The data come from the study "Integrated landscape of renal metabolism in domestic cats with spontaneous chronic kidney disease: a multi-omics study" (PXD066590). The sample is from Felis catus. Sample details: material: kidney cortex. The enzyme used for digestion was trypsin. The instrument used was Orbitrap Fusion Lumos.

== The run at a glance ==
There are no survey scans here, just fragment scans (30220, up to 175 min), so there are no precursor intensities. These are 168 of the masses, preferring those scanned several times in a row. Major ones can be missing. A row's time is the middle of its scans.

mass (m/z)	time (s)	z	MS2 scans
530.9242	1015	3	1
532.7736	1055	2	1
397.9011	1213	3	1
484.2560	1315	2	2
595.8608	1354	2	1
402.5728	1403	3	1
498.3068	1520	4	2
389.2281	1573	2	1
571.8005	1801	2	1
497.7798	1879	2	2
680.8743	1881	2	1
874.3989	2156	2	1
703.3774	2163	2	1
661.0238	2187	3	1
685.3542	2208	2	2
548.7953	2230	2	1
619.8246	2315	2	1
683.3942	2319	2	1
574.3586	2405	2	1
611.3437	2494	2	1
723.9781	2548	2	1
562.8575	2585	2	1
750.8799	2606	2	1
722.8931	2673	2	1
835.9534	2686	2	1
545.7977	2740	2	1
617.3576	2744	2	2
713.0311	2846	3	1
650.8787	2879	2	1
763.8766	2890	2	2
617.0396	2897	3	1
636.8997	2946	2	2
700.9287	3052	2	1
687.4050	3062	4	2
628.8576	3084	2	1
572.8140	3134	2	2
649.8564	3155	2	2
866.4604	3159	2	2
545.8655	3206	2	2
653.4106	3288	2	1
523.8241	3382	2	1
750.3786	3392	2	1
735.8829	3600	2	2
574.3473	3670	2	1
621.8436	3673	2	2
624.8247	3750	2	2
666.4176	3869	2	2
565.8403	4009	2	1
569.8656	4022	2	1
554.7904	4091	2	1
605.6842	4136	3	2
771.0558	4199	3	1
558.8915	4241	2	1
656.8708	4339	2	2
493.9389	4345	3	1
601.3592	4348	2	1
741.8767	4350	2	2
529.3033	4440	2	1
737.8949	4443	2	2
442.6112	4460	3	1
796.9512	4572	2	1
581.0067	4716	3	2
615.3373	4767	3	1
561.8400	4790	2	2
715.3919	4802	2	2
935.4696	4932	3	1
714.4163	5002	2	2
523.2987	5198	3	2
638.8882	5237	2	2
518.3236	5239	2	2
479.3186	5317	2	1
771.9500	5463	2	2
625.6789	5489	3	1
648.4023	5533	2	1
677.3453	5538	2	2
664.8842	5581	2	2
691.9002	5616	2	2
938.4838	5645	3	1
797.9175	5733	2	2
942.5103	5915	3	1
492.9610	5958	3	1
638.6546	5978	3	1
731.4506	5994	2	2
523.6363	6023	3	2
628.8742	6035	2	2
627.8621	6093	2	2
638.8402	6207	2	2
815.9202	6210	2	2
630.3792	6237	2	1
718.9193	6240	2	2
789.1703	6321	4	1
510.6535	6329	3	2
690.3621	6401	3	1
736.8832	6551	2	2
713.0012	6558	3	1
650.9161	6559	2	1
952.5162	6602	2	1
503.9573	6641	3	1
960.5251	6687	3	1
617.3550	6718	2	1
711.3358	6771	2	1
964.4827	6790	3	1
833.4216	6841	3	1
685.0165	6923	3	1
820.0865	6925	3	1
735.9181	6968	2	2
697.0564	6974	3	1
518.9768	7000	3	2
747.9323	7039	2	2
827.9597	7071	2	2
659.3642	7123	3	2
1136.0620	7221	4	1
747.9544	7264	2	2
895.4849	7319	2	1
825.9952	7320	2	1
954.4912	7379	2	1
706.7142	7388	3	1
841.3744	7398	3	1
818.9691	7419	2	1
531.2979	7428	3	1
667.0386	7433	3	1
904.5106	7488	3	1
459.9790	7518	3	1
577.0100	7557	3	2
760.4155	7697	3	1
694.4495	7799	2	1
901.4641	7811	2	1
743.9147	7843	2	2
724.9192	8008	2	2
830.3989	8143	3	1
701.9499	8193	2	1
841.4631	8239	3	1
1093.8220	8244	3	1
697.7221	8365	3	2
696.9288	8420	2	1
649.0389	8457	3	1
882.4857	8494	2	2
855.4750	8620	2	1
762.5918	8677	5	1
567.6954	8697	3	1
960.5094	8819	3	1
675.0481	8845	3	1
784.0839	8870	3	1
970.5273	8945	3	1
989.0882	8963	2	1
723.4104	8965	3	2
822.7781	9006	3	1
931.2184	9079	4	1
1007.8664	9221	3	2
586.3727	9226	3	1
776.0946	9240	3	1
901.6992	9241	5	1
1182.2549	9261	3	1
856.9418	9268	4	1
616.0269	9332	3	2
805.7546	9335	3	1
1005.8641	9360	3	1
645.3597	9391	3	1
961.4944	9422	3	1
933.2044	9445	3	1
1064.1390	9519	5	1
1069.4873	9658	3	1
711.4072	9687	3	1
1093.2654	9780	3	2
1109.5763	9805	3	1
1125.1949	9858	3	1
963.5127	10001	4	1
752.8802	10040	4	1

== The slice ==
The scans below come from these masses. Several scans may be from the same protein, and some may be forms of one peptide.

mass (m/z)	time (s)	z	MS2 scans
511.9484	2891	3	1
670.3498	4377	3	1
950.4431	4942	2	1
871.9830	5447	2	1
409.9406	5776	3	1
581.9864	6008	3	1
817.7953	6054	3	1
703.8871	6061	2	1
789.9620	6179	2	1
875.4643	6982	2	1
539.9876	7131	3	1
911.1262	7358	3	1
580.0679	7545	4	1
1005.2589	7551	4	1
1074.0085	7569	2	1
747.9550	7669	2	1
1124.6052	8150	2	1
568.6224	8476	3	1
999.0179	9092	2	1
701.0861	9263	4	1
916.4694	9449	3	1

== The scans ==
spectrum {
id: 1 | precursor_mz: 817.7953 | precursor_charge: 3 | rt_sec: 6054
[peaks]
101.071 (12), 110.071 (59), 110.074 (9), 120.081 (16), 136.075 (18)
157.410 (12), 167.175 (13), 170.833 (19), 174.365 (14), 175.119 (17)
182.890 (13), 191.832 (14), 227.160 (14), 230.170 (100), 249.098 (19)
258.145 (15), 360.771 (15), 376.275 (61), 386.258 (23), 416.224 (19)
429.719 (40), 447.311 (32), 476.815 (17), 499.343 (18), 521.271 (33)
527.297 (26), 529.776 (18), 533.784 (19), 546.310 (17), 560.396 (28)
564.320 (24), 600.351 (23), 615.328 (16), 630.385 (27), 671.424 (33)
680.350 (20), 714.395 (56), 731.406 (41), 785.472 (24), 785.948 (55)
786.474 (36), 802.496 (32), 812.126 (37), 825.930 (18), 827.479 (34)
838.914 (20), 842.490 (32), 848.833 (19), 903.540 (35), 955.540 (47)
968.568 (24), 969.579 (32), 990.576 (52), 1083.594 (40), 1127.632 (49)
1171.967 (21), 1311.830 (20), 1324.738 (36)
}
Fragment matches: y1+ = 376.275, y2+ = 447.311, y3+ = 560.396, y5+ = 802.496, y6+ = 903.540, y7+ = 990.576, y8+ = 1127.632, y8++ = 564.320, b3+ = 600.351, b4+ = 714.395, b5+ = 827.479, b6+ = 955.540, b7+ = 1083.594, b9+ = 1324.738, b10++ = 731.406, y4-NH3+ = 671.424, y5-NH3+ = 785.472, imm(Q) = 101.071, imm(H) = 110.071, intact tag = 230.170
Likeliest peptide: [+229.1629]-LQENLQQLQHSTNQLAK[+229.1629]
Confidence: very high

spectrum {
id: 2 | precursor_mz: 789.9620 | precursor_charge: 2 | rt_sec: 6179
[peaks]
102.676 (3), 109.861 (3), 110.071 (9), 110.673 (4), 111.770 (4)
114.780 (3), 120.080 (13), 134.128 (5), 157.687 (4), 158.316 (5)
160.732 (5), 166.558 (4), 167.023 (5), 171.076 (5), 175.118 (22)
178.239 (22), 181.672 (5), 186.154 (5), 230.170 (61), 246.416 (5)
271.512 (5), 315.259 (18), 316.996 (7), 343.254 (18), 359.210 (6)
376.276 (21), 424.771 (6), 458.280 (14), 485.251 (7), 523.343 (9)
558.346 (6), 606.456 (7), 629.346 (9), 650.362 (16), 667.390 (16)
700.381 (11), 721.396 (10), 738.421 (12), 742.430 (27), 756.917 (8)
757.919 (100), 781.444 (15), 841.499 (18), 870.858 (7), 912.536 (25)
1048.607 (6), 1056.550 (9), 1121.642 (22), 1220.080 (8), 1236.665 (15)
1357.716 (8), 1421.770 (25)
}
Fragment matches: y1+ = 175.118, y6+ = 667.390, y7+ = 738.421, y11+ = 1121.642, y12+ = 1236.665, b1+ = 343.254, b2+ = 458.280, b4+ = 629.346, b5+ = 742.430, b6+ = 841.499, b7+ = 912.536, y6-NH3+ = 650.362, y7-NH3+ = 721.396, a1+ = 315.259, parent-NH3++ = 781.444, intact tag = 230.170
Likeliest peptide: [+229.1629]-LDGNLVAPPGQIR
Confidence: very high

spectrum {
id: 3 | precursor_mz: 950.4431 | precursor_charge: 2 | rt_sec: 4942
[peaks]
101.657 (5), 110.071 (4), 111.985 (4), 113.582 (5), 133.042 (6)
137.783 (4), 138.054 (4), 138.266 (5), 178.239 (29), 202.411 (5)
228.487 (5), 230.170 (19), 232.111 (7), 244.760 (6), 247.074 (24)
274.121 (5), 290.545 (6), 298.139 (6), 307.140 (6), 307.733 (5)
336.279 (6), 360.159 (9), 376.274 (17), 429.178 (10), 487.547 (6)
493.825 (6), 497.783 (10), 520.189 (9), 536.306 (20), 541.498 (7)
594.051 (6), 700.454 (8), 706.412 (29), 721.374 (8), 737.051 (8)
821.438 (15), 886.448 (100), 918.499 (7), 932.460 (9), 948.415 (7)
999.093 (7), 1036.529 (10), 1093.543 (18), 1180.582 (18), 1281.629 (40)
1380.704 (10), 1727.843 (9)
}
Fragment matches: y1+ = 376.274, y2+ = 536.306, y4+ = 706.412, y5+ = 821.438, y7+ = 1036.529, y8+ = 1093.543, y9+ = 1180.582, y10+ = 1281.629, y11+ = 1380.704, b2+ = 247.074, b3+ = 360.159, b4+ = 520.189, int LC[+57.0215] = 274.121, imm(C(cam)) = 133.042, intact tag = 230.170
Likeliest peptide: MDLC[+57.0215]VTSGSQDGLC[+57.0215]K[+229.1629]
Confidence: very high

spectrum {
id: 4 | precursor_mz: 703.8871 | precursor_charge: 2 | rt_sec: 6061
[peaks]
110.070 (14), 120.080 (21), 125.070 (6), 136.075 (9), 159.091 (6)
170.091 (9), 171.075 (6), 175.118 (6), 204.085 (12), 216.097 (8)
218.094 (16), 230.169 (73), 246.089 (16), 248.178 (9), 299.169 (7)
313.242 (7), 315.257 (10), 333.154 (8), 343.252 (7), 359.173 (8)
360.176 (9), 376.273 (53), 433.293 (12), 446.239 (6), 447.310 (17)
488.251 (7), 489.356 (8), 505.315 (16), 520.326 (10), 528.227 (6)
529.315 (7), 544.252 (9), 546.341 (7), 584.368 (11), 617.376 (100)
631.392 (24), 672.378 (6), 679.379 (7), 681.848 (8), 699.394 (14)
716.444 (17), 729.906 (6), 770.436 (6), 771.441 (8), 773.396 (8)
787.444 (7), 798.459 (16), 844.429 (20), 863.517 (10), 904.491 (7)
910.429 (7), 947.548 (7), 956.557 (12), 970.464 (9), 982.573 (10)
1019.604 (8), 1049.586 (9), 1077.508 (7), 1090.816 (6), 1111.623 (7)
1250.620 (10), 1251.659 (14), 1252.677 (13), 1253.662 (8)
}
Fragment matches: y1+ = 376.273, y2+ = 433.293, y3+ = 520.326, y4+ = 617.376, y5+ = 716.444, y6+ = 863.517, b2+ = 246.089, b3+ = 359.173, b5+ = 544.252, a2+ = 218.094, int INA = 299.169, int NAF = 333.154, int INAF = 446.239, imm(F) = 120.080, intact tag = 230.169
Likeliest peptide: NMINAFVPSGK[+229.1629]
Confidence: very high

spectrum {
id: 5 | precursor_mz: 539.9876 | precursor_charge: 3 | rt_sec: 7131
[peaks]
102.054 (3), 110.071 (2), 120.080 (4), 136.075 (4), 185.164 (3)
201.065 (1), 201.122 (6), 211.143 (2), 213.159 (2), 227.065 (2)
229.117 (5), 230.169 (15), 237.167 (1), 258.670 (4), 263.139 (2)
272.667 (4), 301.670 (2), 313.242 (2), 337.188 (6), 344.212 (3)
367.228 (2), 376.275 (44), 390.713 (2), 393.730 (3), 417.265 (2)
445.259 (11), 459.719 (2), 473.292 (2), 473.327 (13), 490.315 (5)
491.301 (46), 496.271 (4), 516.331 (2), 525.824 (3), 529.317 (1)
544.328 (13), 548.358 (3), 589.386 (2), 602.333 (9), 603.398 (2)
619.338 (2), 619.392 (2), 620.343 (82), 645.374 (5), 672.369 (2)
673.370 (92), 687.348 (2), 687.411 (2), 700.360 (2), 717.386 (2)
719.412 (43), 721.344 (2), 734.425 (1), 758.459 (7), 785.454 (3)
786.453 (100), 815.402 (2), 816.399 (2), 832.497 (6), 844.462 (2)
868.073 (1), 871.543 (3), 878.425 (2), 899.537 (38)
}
Fragment matches: y1+ = 376.275, y2+ = 491.301, y3+ = 620.343, y4+ = 719.412, y5+ = 832.497, y6++ = 473.292, b1+ = 344.212, b2+ = 445.259, b3+ = 544.328, b4+ = 673.370, b5+ = 786.453, b6+ = 899.537, y3-H2O+ = 602.333, y3-H2O++ = 301.670, a2+ = 417.265, a3+ = 516.331, a4+ = 645.374, a5+ = 758.459, a6+ = 871.543, int LV-CO = 185.164, int TV = 201.122, int LV = 213.159, int VE = 229.117, imm(E) = 102.054, intact tag = 230.169
Likeliest peptide: [+229.1629]-NTVELLVEDK[+229.1629]
Confidence: very high

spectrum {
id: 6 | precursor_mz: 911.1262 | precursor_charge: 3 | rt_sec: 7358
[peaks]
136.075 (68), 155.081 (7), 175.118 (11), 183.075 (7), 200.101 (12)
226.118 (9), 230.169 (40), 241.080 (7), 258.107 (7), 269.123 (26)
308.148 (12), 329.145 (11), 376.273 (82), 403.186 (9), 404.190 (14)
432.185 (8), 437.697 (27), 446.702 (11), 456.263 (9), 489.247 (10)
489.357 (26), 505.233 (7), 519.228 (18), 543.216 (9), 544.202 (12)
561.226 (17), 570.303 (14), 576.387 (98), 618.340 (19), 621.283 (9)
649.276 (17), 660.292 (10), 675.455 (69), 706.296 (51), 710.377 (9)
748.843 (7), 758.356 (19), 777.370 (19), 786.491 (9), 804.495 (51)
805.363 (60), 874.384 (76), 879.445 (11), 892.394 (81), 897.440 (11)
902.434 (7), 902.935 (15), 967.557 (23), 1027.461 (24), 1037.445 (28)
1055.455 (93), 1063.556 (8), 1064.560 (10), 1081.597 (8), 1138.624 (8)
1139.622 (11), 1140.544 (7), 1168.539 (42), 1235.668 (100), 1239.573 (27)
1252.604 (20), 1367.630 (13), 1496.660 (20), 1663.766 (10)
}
Fragment matches: y1+ = 376.273, y2+ = 489.357, y3+ = 576.387, y4+ = 675.455, y5+ = 804.495, y6+ = 967.557, y7+ = 1081.597, y8+ = 1138.624, y9+ = 1235.668, y9++ = 618.340, b3+ = 489.247, b4+ = 649.276, b5+ = 706.296, b6+ = 805.363, b7+ = 892.394, b8+ = 1055.455, b9+ = 1168.539, b10+ = 1239.573, b11+ = 1367.630, y5-H2O+ = 786.491, b7-H2O+ = 874.384, b8-H2O+ = 1037.445, a4+ = 621.283, a6+ = 777.370, a8+ = 1027.461, a9+ = 1140.544, int PG = 155.081, int AQ = 200.101, int QE = 258.107, int PGN = 269.123, int AQE = 329.145, int PGNY = 432.185, int PGNYE = 561.226, int PGNYEV = 660.292, imm(Y) = 136.075, intact tag = 230.169, y8+ isotope = 1139.622
Likeliest peptide: [+229.1629]-N[+0.9840]GSC[+57.0215]GVSYIAQEPGNYEVSIK[+229.1629]
Confidence: very high

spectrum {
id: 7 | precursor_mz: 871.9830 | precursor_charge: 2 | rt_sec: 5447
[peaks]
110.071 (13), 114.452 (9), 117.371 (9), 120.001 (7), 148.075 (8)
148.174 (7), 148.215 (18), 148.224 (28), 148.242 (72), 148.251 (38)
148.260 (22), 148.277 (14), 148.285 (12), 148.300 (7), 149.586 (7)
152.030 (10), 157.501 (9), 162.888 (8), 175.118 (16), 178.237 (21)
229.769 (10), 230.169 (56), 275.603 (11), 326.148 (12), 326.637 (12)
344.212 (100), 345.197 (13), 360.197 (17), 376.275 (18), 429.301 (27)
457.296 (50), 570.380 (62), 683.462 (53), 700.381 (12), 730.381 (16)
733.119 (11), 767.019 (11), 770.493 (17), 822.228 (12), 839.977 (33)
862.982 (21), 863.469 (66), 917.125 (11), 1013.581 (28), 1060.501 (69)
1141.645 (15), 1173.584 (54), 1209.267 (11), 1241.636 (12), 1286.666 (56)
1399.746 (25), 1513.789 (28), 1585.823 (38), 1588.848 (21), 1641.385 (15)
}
Fragment matches: y1+ = 175.118, y3+ = 360.197, y6+ = 730.381, y9+ = 1060.501, y10+ = 1173.584, y11+ = 1286.666, y12+ = 1399.746, y12++ = 700.381, b1+ = 344.212, b2+ = 457.296, b3+ = 570.380, b4+ = 683.462, b5+ = 770.493, b7+ = 1013.581, b8+ = 1141.645, a2+ = 429.301, parent-H2O++ = 862.982, parent-NH3++ = 863.469, intact tag = 230.169
Likeliest peptide: [+229.1629]-NILLSNEQLENAR
Confidence: very high

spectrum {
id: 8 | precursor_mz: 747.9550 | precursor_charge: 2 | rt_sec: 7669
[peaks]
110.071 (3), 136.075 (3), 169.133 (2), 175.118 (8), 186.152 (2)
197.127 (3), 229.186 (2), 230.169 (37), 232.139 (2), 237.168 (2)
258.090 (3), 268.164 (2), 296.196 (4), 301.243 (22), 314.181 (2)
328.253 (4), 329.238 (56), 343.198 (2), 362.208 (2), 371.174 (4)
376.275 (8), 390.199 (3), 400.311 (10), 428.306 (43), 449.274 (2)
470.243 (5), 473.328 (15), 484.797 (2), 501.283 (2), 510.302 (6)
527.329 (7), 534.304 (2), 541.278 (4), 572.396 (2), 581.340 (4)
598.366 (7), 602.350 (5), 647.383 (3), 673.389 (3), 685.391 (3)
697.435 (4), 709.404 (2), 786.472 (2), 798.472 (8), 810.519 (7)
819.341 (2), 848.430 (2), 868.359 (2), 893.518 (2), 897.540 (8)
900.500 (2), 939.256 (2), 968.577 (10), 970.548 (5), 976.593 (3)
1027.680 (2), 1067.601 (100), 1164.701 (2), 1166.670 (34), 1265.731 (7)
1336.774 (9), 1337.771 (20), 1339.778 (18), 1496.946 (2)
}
Fragment matches: y1+ = 175.118, y2+ = 232.139, y5+ = 527.329, y6+ = 598.366, y7+ = 697.435, y8+ = 810.519, y9+ = 970.548, y10+ = 1067.601, y10++ = 534.304, y11+ = 1166.670, b1+ = 329.238, b2+ = 428.306, b4+ = 685.391, b5+ = 798.472, b6+ = 897.540, b7+ = 968.577, b9+ = 1164.701, y3-NH3+ = 314.181, y5-NH3+ = 510.302, y6-NH3+ = 581.340, a1+ = 301.243, a2+ = 400.311, int VP-CO = 169.133, int VP = 197.127, int PC[+57.0215] = 258.090, int VAP = 268.164, int PVV = 296.196, int PC[+57.0215]L = 371.174, int VPC[+57.0215]L = 470.243, int PC[+57.0215]LVA = 541.278, intact tag = 230.169
Likeliest peptide: [+229.1629]-VVPC[+57.0215]LVAPVVGR
Confidence: very high

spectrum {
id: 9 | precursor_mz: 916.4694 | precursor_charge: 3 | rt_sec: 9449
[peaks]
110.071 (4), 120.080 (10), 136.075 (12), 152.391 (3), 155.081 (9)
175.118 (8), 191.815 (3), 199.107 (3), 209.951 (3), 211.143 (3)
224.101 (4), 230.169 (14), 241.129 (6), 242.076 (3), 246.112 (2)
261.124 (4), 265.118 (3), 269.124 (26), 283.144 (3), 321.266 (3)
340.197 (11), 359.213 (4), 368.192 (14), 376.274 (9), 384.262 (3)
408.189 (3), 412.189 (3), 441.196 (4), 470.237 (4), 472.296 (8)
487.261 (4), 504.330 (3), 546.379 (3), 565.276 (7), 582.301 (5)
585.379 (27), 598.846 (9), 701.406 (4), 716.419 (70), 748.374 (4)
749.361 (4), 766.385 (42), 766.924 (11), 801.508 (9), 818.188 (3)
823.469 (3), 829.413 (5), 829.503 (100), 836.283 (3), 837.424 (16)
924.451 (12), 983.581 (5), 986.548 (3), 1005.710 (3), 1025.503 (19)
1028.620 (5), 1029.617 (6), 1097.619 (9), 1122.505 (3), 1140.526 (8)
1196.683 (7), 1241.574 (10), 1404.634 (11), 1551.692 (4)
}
Fragment matches: y1+ = 175.118, y4+ = 582.301, y6+ = 766.385, y7+ = 837.424, y8+ = 924.451, y9+ = 1025.503, y10+ = 1140.526, y11+ = 1241.574, y12+ = 1404.634, y13+ = 1551.692, b1+ = 359.213, b2+ = 472.296, b3+ = 585.379, b4+ = 716.419, b5+ = 829.503, b7+ = 983.581, b8+ = 1097.619, b9+ = 1196.683, y4-NH3+ = 565.276, y4-NH3++ = 283.144, y6-H2O+ = 748.374, y6-NH3+ = 749.361, y10-H2O+ = 1122.505, a5+ = 801.508, int PG = 155.081, int IP = 211.143, int PY = 261.124, int YT = 265.118, int PGN = 269.124, int PGNV = 368.192, int PYF = 408.189, imm(F) = 120.080, imm(Y) = 136.075, intact tag = 230.169
Likeliest peptide: [+229.1629]-EILMIPGNVFYTDTSAPSPYFR
Confidence: very high

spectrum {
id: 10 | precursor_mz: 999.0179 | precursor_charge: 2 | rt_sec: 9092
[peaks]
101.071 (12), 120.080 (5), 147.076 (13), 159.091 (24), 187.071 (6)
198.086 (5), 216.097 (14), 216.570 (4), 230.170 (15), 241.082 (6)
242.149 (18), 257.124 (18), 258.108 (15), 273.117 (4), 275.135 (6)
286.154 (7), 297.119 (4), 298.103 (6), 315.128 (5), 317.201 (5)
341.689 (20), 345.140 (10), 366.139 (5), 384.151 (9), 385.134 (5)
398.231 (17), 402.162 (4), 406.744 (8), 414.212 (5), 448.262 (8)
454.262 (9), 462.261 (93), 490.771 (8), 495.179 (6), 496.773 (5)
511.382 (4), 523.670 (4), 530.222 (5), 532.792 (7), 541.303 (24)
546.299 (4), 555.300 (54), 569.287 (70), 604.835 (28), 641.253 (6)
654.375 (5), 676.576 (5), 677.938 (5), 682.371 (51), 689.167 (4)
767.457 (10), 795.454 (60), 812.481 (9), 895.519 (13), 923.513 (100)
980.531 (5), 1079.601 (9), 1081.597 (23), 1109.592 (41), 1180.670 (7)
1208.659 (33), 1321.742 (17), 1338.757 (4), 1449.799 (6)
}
Fragment matches: y1+ = 147.076, y2+ = 275.135, b1+ = 317.201, b2+ = 454.262, b3+ = 569.287, b4+ = 682.371, b5+ = 795.454, b6+ = 923.513, b7+ = 1109.592, b7++ = 555.300, b8+ = 1208.659, b8++ = 604.835, b9+ = 1321.742, b10+ = 1449.799, y2-H2O+ = 257.124, y2-NH3+ = 258.108, y3-NH3+ = 345.140, y5-H2O+ = 530.222, b7-H2O++ = 546.299, a4+ = 654.375, a5+ = 767.457, a6+ = 895.519, a7+ = 1081.597, a8+ = 1180.670, int AD = 187.071, int SQ-H2O = 198.086, int SQ = 216.097, int LQ = 242.149, int WV = 286.154, int QAD = 315.128, int QADS = 402.162, int QWV = 414.212, imm(Q) = 101.071, imm(W) = 159.091, intact tag = 230.170
Likeliest peptide: [+229.1629]-SHDILQWVLQADSQQ
Confidence: very high

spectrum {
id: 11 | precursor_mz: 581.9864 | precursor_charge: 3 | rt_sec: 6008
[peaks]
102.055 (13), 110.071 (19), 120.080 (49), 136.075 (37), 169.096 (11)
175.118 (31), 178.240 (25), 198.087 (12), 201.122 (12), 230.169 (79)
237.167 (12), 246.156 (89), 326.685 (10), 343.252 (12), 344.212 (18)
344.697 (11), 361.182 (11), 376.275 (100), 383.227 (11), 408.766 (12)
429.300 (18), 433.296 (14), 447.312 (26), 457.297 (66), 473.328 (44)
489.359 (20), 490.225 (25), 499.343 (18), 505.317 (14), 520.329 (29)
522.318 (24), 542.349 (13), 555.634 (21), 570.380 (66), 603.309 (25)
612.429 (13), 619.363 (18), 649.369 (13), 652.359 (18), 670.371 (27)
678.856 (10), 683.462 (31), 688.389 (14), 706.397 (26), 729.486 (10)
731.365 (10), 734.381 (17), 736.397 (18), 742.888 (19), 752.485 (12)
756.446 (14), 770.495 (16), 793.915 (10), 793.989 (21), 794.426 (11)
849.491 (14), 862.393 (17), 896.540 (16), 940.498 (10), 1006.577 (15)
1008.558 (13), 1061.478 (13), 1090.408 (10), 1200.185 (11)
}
Against scan 7, the neutral mass is about 0.99 Da heavier. Shared peaks include scan 7's b1+, b2+, b3+, b4+, b5+ and y1+. Shifted by that mass: scan 7's y3+ to 361.182, y6+ to 731.365, y9+ to 1061.478.
Fragment matches: y1+ = 175.118, y2+ = 246.156, y3+ = 361.182, y4+ = 490.225, y5+ = 603.309, y6+ = 731.365, y9+ = 1061.478, b1+ = 344.212, b2+ = 457.297, b3+ = 570.380, b4+ = 683.462, b5+ = 770.495, b5-H2O+ = 752.485, a2+ = 429.300, imm(E) = 102.055, intact tag = 230.169
Likeliest peptide: [+229.1629]-NILLSNEQLEN[+0.9840]AR
Confidence: very high

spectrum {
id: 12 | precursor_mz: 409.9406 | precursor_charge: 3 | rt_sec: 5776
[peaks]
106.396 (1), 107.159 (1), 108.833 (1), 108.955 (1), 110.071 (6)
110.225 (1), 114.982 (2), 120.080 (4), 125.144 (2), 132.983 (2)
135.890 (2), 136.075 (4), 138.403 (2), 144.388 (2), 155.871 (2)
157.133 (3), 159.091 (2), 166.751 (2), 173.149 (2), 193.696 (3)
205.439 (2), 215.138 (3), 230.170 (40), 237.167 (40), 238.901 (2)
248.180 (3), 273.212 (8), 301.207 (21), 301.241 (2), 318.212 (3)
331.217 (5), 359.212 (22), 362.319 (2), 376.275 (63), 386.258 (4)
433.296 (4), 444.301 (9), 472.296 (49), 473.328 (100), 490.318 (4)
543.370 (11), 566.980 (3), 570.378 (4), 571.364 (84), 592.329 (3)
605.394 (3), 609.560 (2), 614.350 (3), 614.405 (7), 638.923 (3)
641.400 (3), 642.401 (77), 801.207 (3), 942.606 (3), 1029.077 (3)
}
Fragment matches: y1+ = 376.275, y2+ = 473.328, y2++ = 237.167, b1+ = 359.212, b2+ = 472.296, b3+ = 571.364, b4+ = 642.401, a1+ = 331.217, a2+ = 444.301, a3+ = 543.370, parent++ = 614.405, intact tag = 230.170
Likeliest peptide: [+229.1629]-ELVALPK[+229.1629]
Confidence: high

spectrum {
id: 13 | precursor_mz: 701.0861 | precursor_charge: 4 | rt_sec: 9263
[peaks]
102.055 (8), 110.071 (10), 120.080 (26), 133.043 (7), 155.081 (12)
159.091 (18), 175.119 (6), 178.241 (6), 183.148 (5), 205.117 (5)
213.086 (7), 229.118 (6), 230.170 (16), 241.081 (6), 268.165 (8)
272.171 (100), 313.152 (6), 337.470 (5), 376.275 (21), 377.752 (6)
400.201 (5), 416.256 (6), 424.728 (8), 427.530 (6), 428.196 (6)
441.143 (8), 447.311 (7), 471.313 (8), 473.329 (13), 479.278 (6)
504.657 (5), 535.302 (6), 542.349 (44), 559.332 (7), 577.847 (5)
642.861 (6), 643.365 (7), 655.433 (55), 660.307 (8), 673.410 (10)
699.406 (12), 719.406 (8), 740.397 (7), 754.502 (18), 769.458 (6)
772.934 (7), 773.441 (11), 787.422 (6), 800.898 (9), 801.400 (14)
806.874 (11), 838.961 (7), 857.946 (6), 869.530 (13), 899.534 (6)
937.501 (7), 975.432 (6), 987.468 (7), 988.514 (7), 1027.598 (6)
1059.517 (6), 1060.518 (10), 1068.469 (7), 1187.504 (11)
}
Fragment matches: y1+ = 175.119, y2+ = 272.171, y5+ = 660.307, y7+ = 975.432, y9+ = 1187.504, b3+ = 471.313, b4+ = 542.349, b5+ = 655.433, b6+ = 754.502, b7+ = 869.530, int PG = 155.081, int PD = 213.086, int PGL = 268.165, int PGLC[+57.0215] = 428.196, imm(E) = 102.055, imm(C(cam)) = 133.043, imm(W) = 159.091, intact tag = 230.170
Likeliest peptide: [+229.1629]-ALGALVDSC[+57.0215]APGLC[+57.0215]PDWESWDPR
Confidence: high

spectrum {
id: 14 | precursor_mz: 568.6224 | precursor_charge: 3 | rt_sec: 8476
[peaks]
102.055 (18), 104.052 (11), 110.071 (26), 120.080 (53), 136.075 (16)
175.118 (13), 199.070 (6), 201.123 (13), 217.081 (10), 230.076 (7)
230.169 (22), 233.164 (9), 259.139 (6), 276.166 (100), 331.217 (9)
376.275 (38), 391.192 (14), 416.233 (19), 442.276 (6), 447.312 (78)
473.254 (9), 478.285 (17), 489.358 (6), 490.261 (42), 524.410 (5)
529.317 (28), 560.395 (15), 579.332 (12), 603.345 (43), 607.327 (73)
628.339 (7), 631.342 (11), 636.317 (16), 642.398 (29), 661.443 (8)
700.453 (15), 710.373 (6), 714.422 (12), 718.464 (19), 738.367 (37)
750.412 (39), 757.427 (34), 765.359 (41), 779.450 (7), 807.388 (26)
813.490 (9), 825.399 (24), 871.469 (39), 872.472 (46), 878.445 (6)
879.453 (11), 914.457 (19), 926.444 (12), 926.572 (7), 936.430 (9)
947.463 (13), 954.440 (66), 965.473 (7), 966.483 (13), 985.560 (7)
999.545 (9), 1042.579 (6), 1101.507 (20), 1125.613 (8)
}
Fragment matches: y1+ = 175.118, y2+ = 276.166, y3+ = 391.192, y4+ = 490.261, y5+ = 603.345, y6+ = 750.412, y7+ = 879.453, y8+ = 966.483, b1+ = 331.217, b2+ = 478.285, b3+ = 607.327, b4+ = 738.367, b5+ = 825.399, b6+ = 954.440, b7+ = 1101.507, y2-NH3+ = 259.139, b5-H2O+ = 807.388, b6-H2O+ = 936.430, a3+ = 579.332, a4+ = 710.373, a6+ = 926.444, int SE-H2O = 199.070, int SE = 217.081, imm(E) = 102.055, imm(M) = 104.052, imm(F) = 120.080, intact tag = 230.169
Likeliest peptide: [+229.1629]-TFEMSEFIVDTR
Confidence: very high

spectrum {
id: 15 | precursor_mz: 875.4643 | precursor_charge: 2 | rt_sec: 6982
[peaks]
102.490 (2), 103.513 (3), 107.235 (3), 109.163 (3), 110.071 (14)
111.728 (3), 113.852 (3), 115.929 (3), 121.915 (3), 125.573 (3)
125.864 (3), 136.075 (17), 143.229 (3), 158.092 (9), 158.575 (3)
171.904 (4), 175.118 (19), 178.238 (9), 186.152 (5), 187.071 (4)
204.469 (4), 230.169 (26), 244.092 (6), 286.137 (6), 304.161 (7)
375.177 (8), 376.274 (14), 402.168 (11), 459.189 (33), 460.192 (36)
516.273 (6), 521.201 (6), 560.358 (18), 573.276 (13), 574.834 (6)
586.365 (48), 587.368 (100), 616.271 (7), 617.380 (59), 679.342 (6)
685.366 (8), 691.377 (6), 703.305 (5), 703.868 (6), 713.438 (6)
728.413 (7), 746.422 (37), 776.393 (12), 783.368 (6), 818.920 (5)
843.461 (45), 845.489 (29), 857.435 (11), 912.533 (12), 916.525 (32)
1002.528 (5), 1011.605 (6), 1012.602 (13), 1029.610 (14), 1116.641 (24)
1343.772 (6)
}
Fragment matches: y1+ = 376.274, y3+ = 560.358, y4+ = 617.380, y5+ = 746.422, y6+ = 845.489, y7+ = 916.525, y8+ = 1029.610, y9+ = 1116.641, y12+ = 1343.772, b2+ = 187.071, b3+ = 244.092, b6+ = 521.201, y5-H2O+ = 728.413, y8-H2O+ = 1011.605, b7-H2O+ = 616.271, b8-H2O+ = 703.305, int VEG = 286.137, imm(Y) = 136.075, intact tag = 230.169
Likeliest peptide: DAGYGGISLAVEGPSK[+229.1629]
Confidence: very high

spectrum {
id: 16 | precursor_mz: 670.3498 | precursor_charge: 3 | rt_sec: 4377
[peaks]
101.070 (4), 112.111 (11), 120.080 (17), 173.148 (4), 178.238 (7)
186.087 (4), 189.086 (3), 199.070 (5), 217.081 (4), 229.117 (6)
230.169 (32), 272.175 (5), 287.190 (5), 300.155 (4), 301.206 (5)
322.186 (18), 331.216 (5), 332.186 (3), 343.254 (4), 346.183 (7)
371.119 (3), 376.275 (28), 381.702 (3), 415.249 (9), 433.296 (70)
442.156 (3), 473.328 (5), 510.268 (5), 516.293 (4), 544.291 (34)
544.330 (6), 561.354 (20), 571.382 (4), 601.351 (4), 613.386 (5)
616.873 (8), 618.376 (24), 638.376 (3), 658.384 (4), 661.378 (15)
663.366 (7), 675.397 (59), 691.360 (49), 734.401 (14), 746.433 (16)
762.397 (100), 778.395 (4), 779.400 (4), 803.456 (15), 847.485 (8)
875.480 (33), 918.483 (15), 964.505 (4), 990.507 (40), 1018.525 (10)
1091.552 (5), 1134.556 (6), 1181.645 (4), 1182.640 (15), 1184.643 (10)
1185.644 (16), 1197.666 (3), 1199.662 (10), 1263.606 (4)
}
Fragment matches: y1+ = 376.275, y2+ = 433.296, y3+ = 561.354, y4+ = 618.376, y5+ = 675.397, y6+ = 746.433, y7+ = 803.456, y8+ = 918.483, y9++ = 510.268, y10+ = 1134.556, b1+ = 287.190, b2+ = 415.249, b3+ = 544.291, b4+ = 691.360, b5+ = 762.397, b6+ = 875.480, b7+ = 990.507, b8+ = 1091.552, b10+ = 1263.606, y3-NH3+ = 544.330, y4-NH3+ = 601.351, a3+ = 516.293, a4+ = 663.366, a5+ = 734.401, a6+ = 847.485, int GQ = 186.087, int DT-CO = 189.086, int DT-H2O = 199.070, int DT = 217.081, int ID = 229.117, int AID = 300.155, imm(Q) = 101.070, imm(F) = 120.080, intact tag = 230.169
Likeliest peptide: [+229.1629]-GQEFAIDTN[+0.9840]GAGGQGK[+229.1629]
Confidence: very high

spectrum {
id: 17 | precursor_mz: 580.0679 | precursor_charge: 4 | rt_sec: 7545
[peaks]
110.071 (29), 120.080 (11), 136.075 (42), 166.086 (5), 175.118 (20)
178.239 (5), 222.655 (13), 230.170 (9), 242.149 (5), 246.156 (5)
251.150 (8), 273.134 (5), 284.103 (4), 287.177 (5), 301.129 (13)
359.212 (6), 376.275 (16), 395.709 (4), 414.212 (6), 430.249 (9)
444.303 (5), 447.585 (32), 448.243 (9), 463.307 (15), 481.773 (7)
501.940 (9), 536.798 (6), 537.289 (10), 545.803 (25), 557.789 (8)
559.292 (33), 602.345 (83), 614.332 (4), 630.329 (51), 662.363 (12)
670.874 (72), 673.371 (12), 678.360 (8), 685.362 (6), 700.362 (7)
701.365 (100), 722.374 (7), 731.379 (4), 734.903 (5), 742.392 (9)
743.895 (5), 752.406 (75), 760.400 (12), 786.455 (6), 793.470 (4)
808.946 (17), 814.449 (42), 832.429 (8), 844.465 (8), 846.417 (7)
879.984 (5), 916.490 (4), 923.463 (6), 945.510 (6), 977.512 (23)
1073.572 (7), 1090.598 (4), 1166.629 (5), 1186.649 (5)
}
Fragment matches: nothing assigned
Likeliest peptide: no peptide assigned

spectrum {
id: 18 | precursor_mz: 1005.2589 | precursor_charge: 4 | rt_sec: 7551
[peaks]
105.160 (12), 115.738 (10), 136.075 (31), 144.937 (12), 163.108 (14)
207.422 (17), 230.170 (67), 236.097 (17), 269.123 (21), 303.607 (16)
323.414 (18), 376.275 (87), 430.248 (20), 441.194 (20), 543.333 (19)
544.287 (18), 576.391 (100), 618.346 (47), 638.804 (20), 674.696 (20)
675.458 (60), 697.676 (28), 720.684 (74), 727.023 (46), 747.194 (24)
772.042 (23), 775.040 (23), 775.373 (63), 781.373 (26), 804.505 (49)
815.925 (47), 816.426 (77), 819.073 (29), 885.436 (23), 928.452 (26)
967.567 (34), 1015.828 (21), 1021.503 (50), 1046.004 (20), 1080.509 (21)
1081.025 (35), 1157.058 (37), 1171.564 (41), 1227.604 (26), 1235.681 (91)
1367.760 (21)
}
Fragment matches: y1+ = 376.275, y3+ = 576.391, y4+ = 675.458, y5+ = 804.505, y6+ = 967.567, y9+ = 1235.681, y9++ = 618.346, b2+ = 430.248, b3+ = 543.333, b7+ = 1021.503, b10++ = 815.925, b10+++ = 544.287, b15++ = 1046.004, b15+++ = 697.676, b18++ = 1227.604, y19-NH3++ = 1157.058, b16-NH3++ = 1081.025, int PGN = 269.123, imm(Y) = 136.075, intact tag = 230.170, b10++ isotope = 816.426
Likeliest peptide: [+229.1629]-AEITFDDHK[+229.1629]N[+0.9840]GSC[+57.0215]GVSYIAQEPGNYEVSIK[+229.1629] isolated at M+1
Confidence: high

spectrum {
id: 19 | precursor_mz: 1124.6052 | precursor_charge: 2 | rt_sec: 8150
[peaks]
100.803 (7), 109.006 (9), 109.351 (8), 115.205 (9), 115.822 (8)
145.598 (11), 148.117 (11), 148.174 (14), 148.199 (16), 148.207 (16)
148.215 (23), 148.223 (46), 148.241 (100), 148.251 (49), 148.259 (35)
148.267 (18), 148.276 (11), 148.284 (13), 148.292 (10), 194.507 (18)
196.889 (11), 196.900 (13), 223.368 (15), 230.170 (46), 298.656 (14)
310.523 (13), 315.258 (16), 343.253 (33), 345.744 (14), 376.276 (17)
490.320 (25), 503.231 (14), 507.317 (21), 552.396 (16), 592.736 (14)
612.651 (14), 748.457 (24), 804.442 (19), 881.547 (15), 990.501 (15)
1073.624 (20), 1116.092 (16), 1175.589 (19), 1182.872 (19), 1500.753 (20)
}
Fragment matches: y1+ = 376.276, y2+ = 507.317, y4+ = 748.457, y7+ = 1073.624, b1+ = 343.253, b2+ = 490.320, b5+ = 804.442, b7+ = 990.501, b9+ = 1175.589, b12+ = 1500.753, a1+ = 315.258, parent-NH3++ = 1116.092, intact tag = 230.170
Likeliest peptide: [+229.1629]-IFAQDGEGQPIDIQMK[+229.1629]
Confidence: very high

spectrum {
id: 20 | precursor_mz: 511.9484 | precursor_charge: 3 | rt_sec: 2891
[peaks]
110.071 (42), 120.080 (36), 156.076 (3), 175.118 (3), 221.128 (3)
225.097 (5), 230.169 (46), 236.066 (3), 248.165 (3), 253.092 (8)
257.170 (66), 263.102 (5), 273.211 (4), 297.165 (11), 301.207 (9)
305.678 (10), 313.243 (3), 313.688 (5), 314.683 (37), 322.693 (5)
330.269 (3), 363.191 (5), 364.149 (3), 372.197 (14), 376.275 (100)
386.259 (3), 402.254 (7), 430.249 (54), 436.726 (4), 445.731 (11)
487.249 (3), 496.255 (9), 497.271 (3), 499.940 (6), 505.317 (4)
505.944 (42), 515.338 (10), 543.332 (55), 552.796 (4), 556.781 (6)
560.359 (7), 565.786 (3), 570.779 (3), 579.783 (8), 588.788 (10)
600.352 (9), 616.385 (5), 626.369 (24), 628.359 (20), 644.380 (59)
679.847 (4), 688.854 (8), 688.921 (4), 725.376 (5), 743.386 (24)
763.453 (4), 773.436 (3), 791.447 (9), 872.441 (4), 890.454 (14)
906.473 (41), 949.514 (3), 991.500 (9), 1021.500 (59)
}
Fragment matches: y1+ = 376.275, y2++ = 257.170, y3+ = 628.359, y3++ = 314.683, y4+ = 743.386, y4++ = 372.197, y5+ = 890.454, y5++ = 445.731, y6+ = 991.500, y6++ = 496.255, y7++ = 552.796, b1+ = 301.207, b2+ = 430.249, b3+ = 543.332, b4+ = 644.380, b5+ = 791.447, b6+ = 906.473, b7+ = 1021.500, b8++ = 579.783, y3-H2O++ = 305.678, y4-H2O+ = 725.376, y4-H2O++ = 363.191, y5-H2O+ = 872.441, y5-H2O++ = 436.726, y6-H2O++ = 487.249, b4-H2O+ = 626.369, b5-H2O+ = 773.436, b8-H2O++ = 570.779, a1+ = 273.211, a2+ = 402.254, a3+ = 515.338, a4+ = 616.385, a5+ = 763.453, parent-H2O+++ = 505.944, int DH-CO = 225.097, int DH = 253.092, int FD = 263.102, int TFD = 364.149, imm(H) = 110.071, imm(F) = 120.080, intact tag = 230.169
Likeliest peptide: [+229.1629]-AEITFDDHK[+229.1629]
Confidence: very high

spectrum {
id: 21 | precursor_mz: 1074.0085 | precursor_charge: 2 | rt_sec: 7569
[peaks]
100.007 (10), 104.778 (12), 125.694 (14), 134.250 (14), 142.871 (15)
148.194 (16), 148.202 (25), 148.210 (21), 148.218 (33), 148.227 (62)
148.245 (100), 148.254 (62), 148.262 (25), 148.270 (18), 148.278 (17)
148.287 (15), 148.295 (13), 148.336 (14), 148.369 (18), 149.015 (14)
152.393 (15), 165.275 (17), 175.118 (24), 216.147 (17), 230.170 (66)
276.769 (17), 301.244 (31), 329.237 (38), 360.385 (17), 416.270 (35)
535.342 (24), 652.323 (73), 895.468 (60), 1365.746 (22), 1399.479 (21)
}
Fragment matches: y1+ = 175.118, y5+ = 652.323, b1+ = 329.237, b2+ = 416.270, b7+ = 895.468, a1+ = 301.244, a3+ = 535.342, intact tag = 230.170
Likeliest peptide: [+229.1629]-VSFSSASPEQMDMAFQR
Confidence: high

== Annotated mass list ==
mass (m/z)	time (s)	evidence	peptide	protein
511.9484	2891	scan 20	[+229.1629]-AEITFDDHK[+229.1629]	FLNB
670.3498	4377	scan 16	[+229.1629]-GQEFAIDTN[+0.9840]GAGGQGK[+229.1629]	FLNB
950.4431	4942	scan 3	MDLC[+57.0215]VTSGSQDGLC[+57.0215]K[+229.1629]	AADAT
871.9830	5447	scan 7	[+229.1629]-NILLSNEQLENAR	SFXN1
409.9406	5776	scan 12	[+229.1629]-ELVALPK[+229.1629]	LRRC59
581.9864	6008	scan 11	[+229.1629]-NILLSNEQLEN[+0.9840]AR	SFXN1
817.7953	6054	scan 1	[+229.1629]-LQENLQQLQHSTNQLAK[+229.1629]	STX12
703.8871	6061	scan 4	NMINAFVPSGK[+229.1629]	ASAH1
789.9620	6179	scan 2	[+229.1629]-LDGNLVAPPGQIR	TBCD
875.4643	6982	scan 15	DAGYGGISLAVEGPSK[+229.1629]	FLNB
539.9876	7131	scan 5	[+229.1629]-NTVELLVEDK[+229.1629]	FLNB
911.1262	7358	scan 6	[+229.1629]-N[+0.9840]GSC[+57.0215]GVSYIAQEPGNYEVSIK[+229.1629]	FLNB
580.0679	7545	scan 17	no label	-
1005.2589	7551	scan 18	[+229.1629]-AEITFDDHK[+229.1629]N[+0.9840]GSC[+57.0215]GVSYIAQEPGNYEVSIK[+229.1629] isolated at M+1	FLNB
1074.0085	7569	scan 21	[+229.1629]-VSFSSASPEQMDMAFQR	AADAT
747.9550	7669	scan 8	[+229.1629]-VVPC[+57.0215]LVAPVVGR	FLNB
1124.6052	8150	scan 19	[+229.1629]-IFAQDGEGQPIDIQMK[+229.1629]	FLNB
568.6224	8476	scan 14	[+229.1629]-TFEMSEFIVDTR	FLNB
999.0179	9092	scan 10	[+229.1629]-SHDILQWVLQADSQQ	LRRC59
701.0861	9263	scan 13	[+229.1629]-ALGALVDSC[+57.0215]APGLC[+57.0215]PDWESWDPR	FLNB
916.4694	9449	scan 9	[+229.1629]-EILMIPGNVFYTDTSAPSPYFR	AADAT

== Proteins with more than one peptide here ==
- Scans 3, 9 and 21: 3 peptides of Aminotransferase class I/classII large domain-containing protein (AADAT, A0ABI7WUM6). These scans cover residues 109-123 and 378-416 of its 425 residues.
- Scans 5, 6, 8, 13, 14, 15, 16, 18, 19 and 20: 10 peptides of Calponin-homology (CH) domain-containing protein (FLNB, A0ABI7YC43). These scans cover residues 170-192, 400-409, 682-697, 961-976, 988-999, 2048-2075 and 2267-2296 of its 2633 residues.
- Scans 10 and 12: 2 peptides of Leucine rich repeat containing 59 (LRRC59, A0ABI8ADK7). These scans cover residues 34-40 and 292-306 of its 306 residues.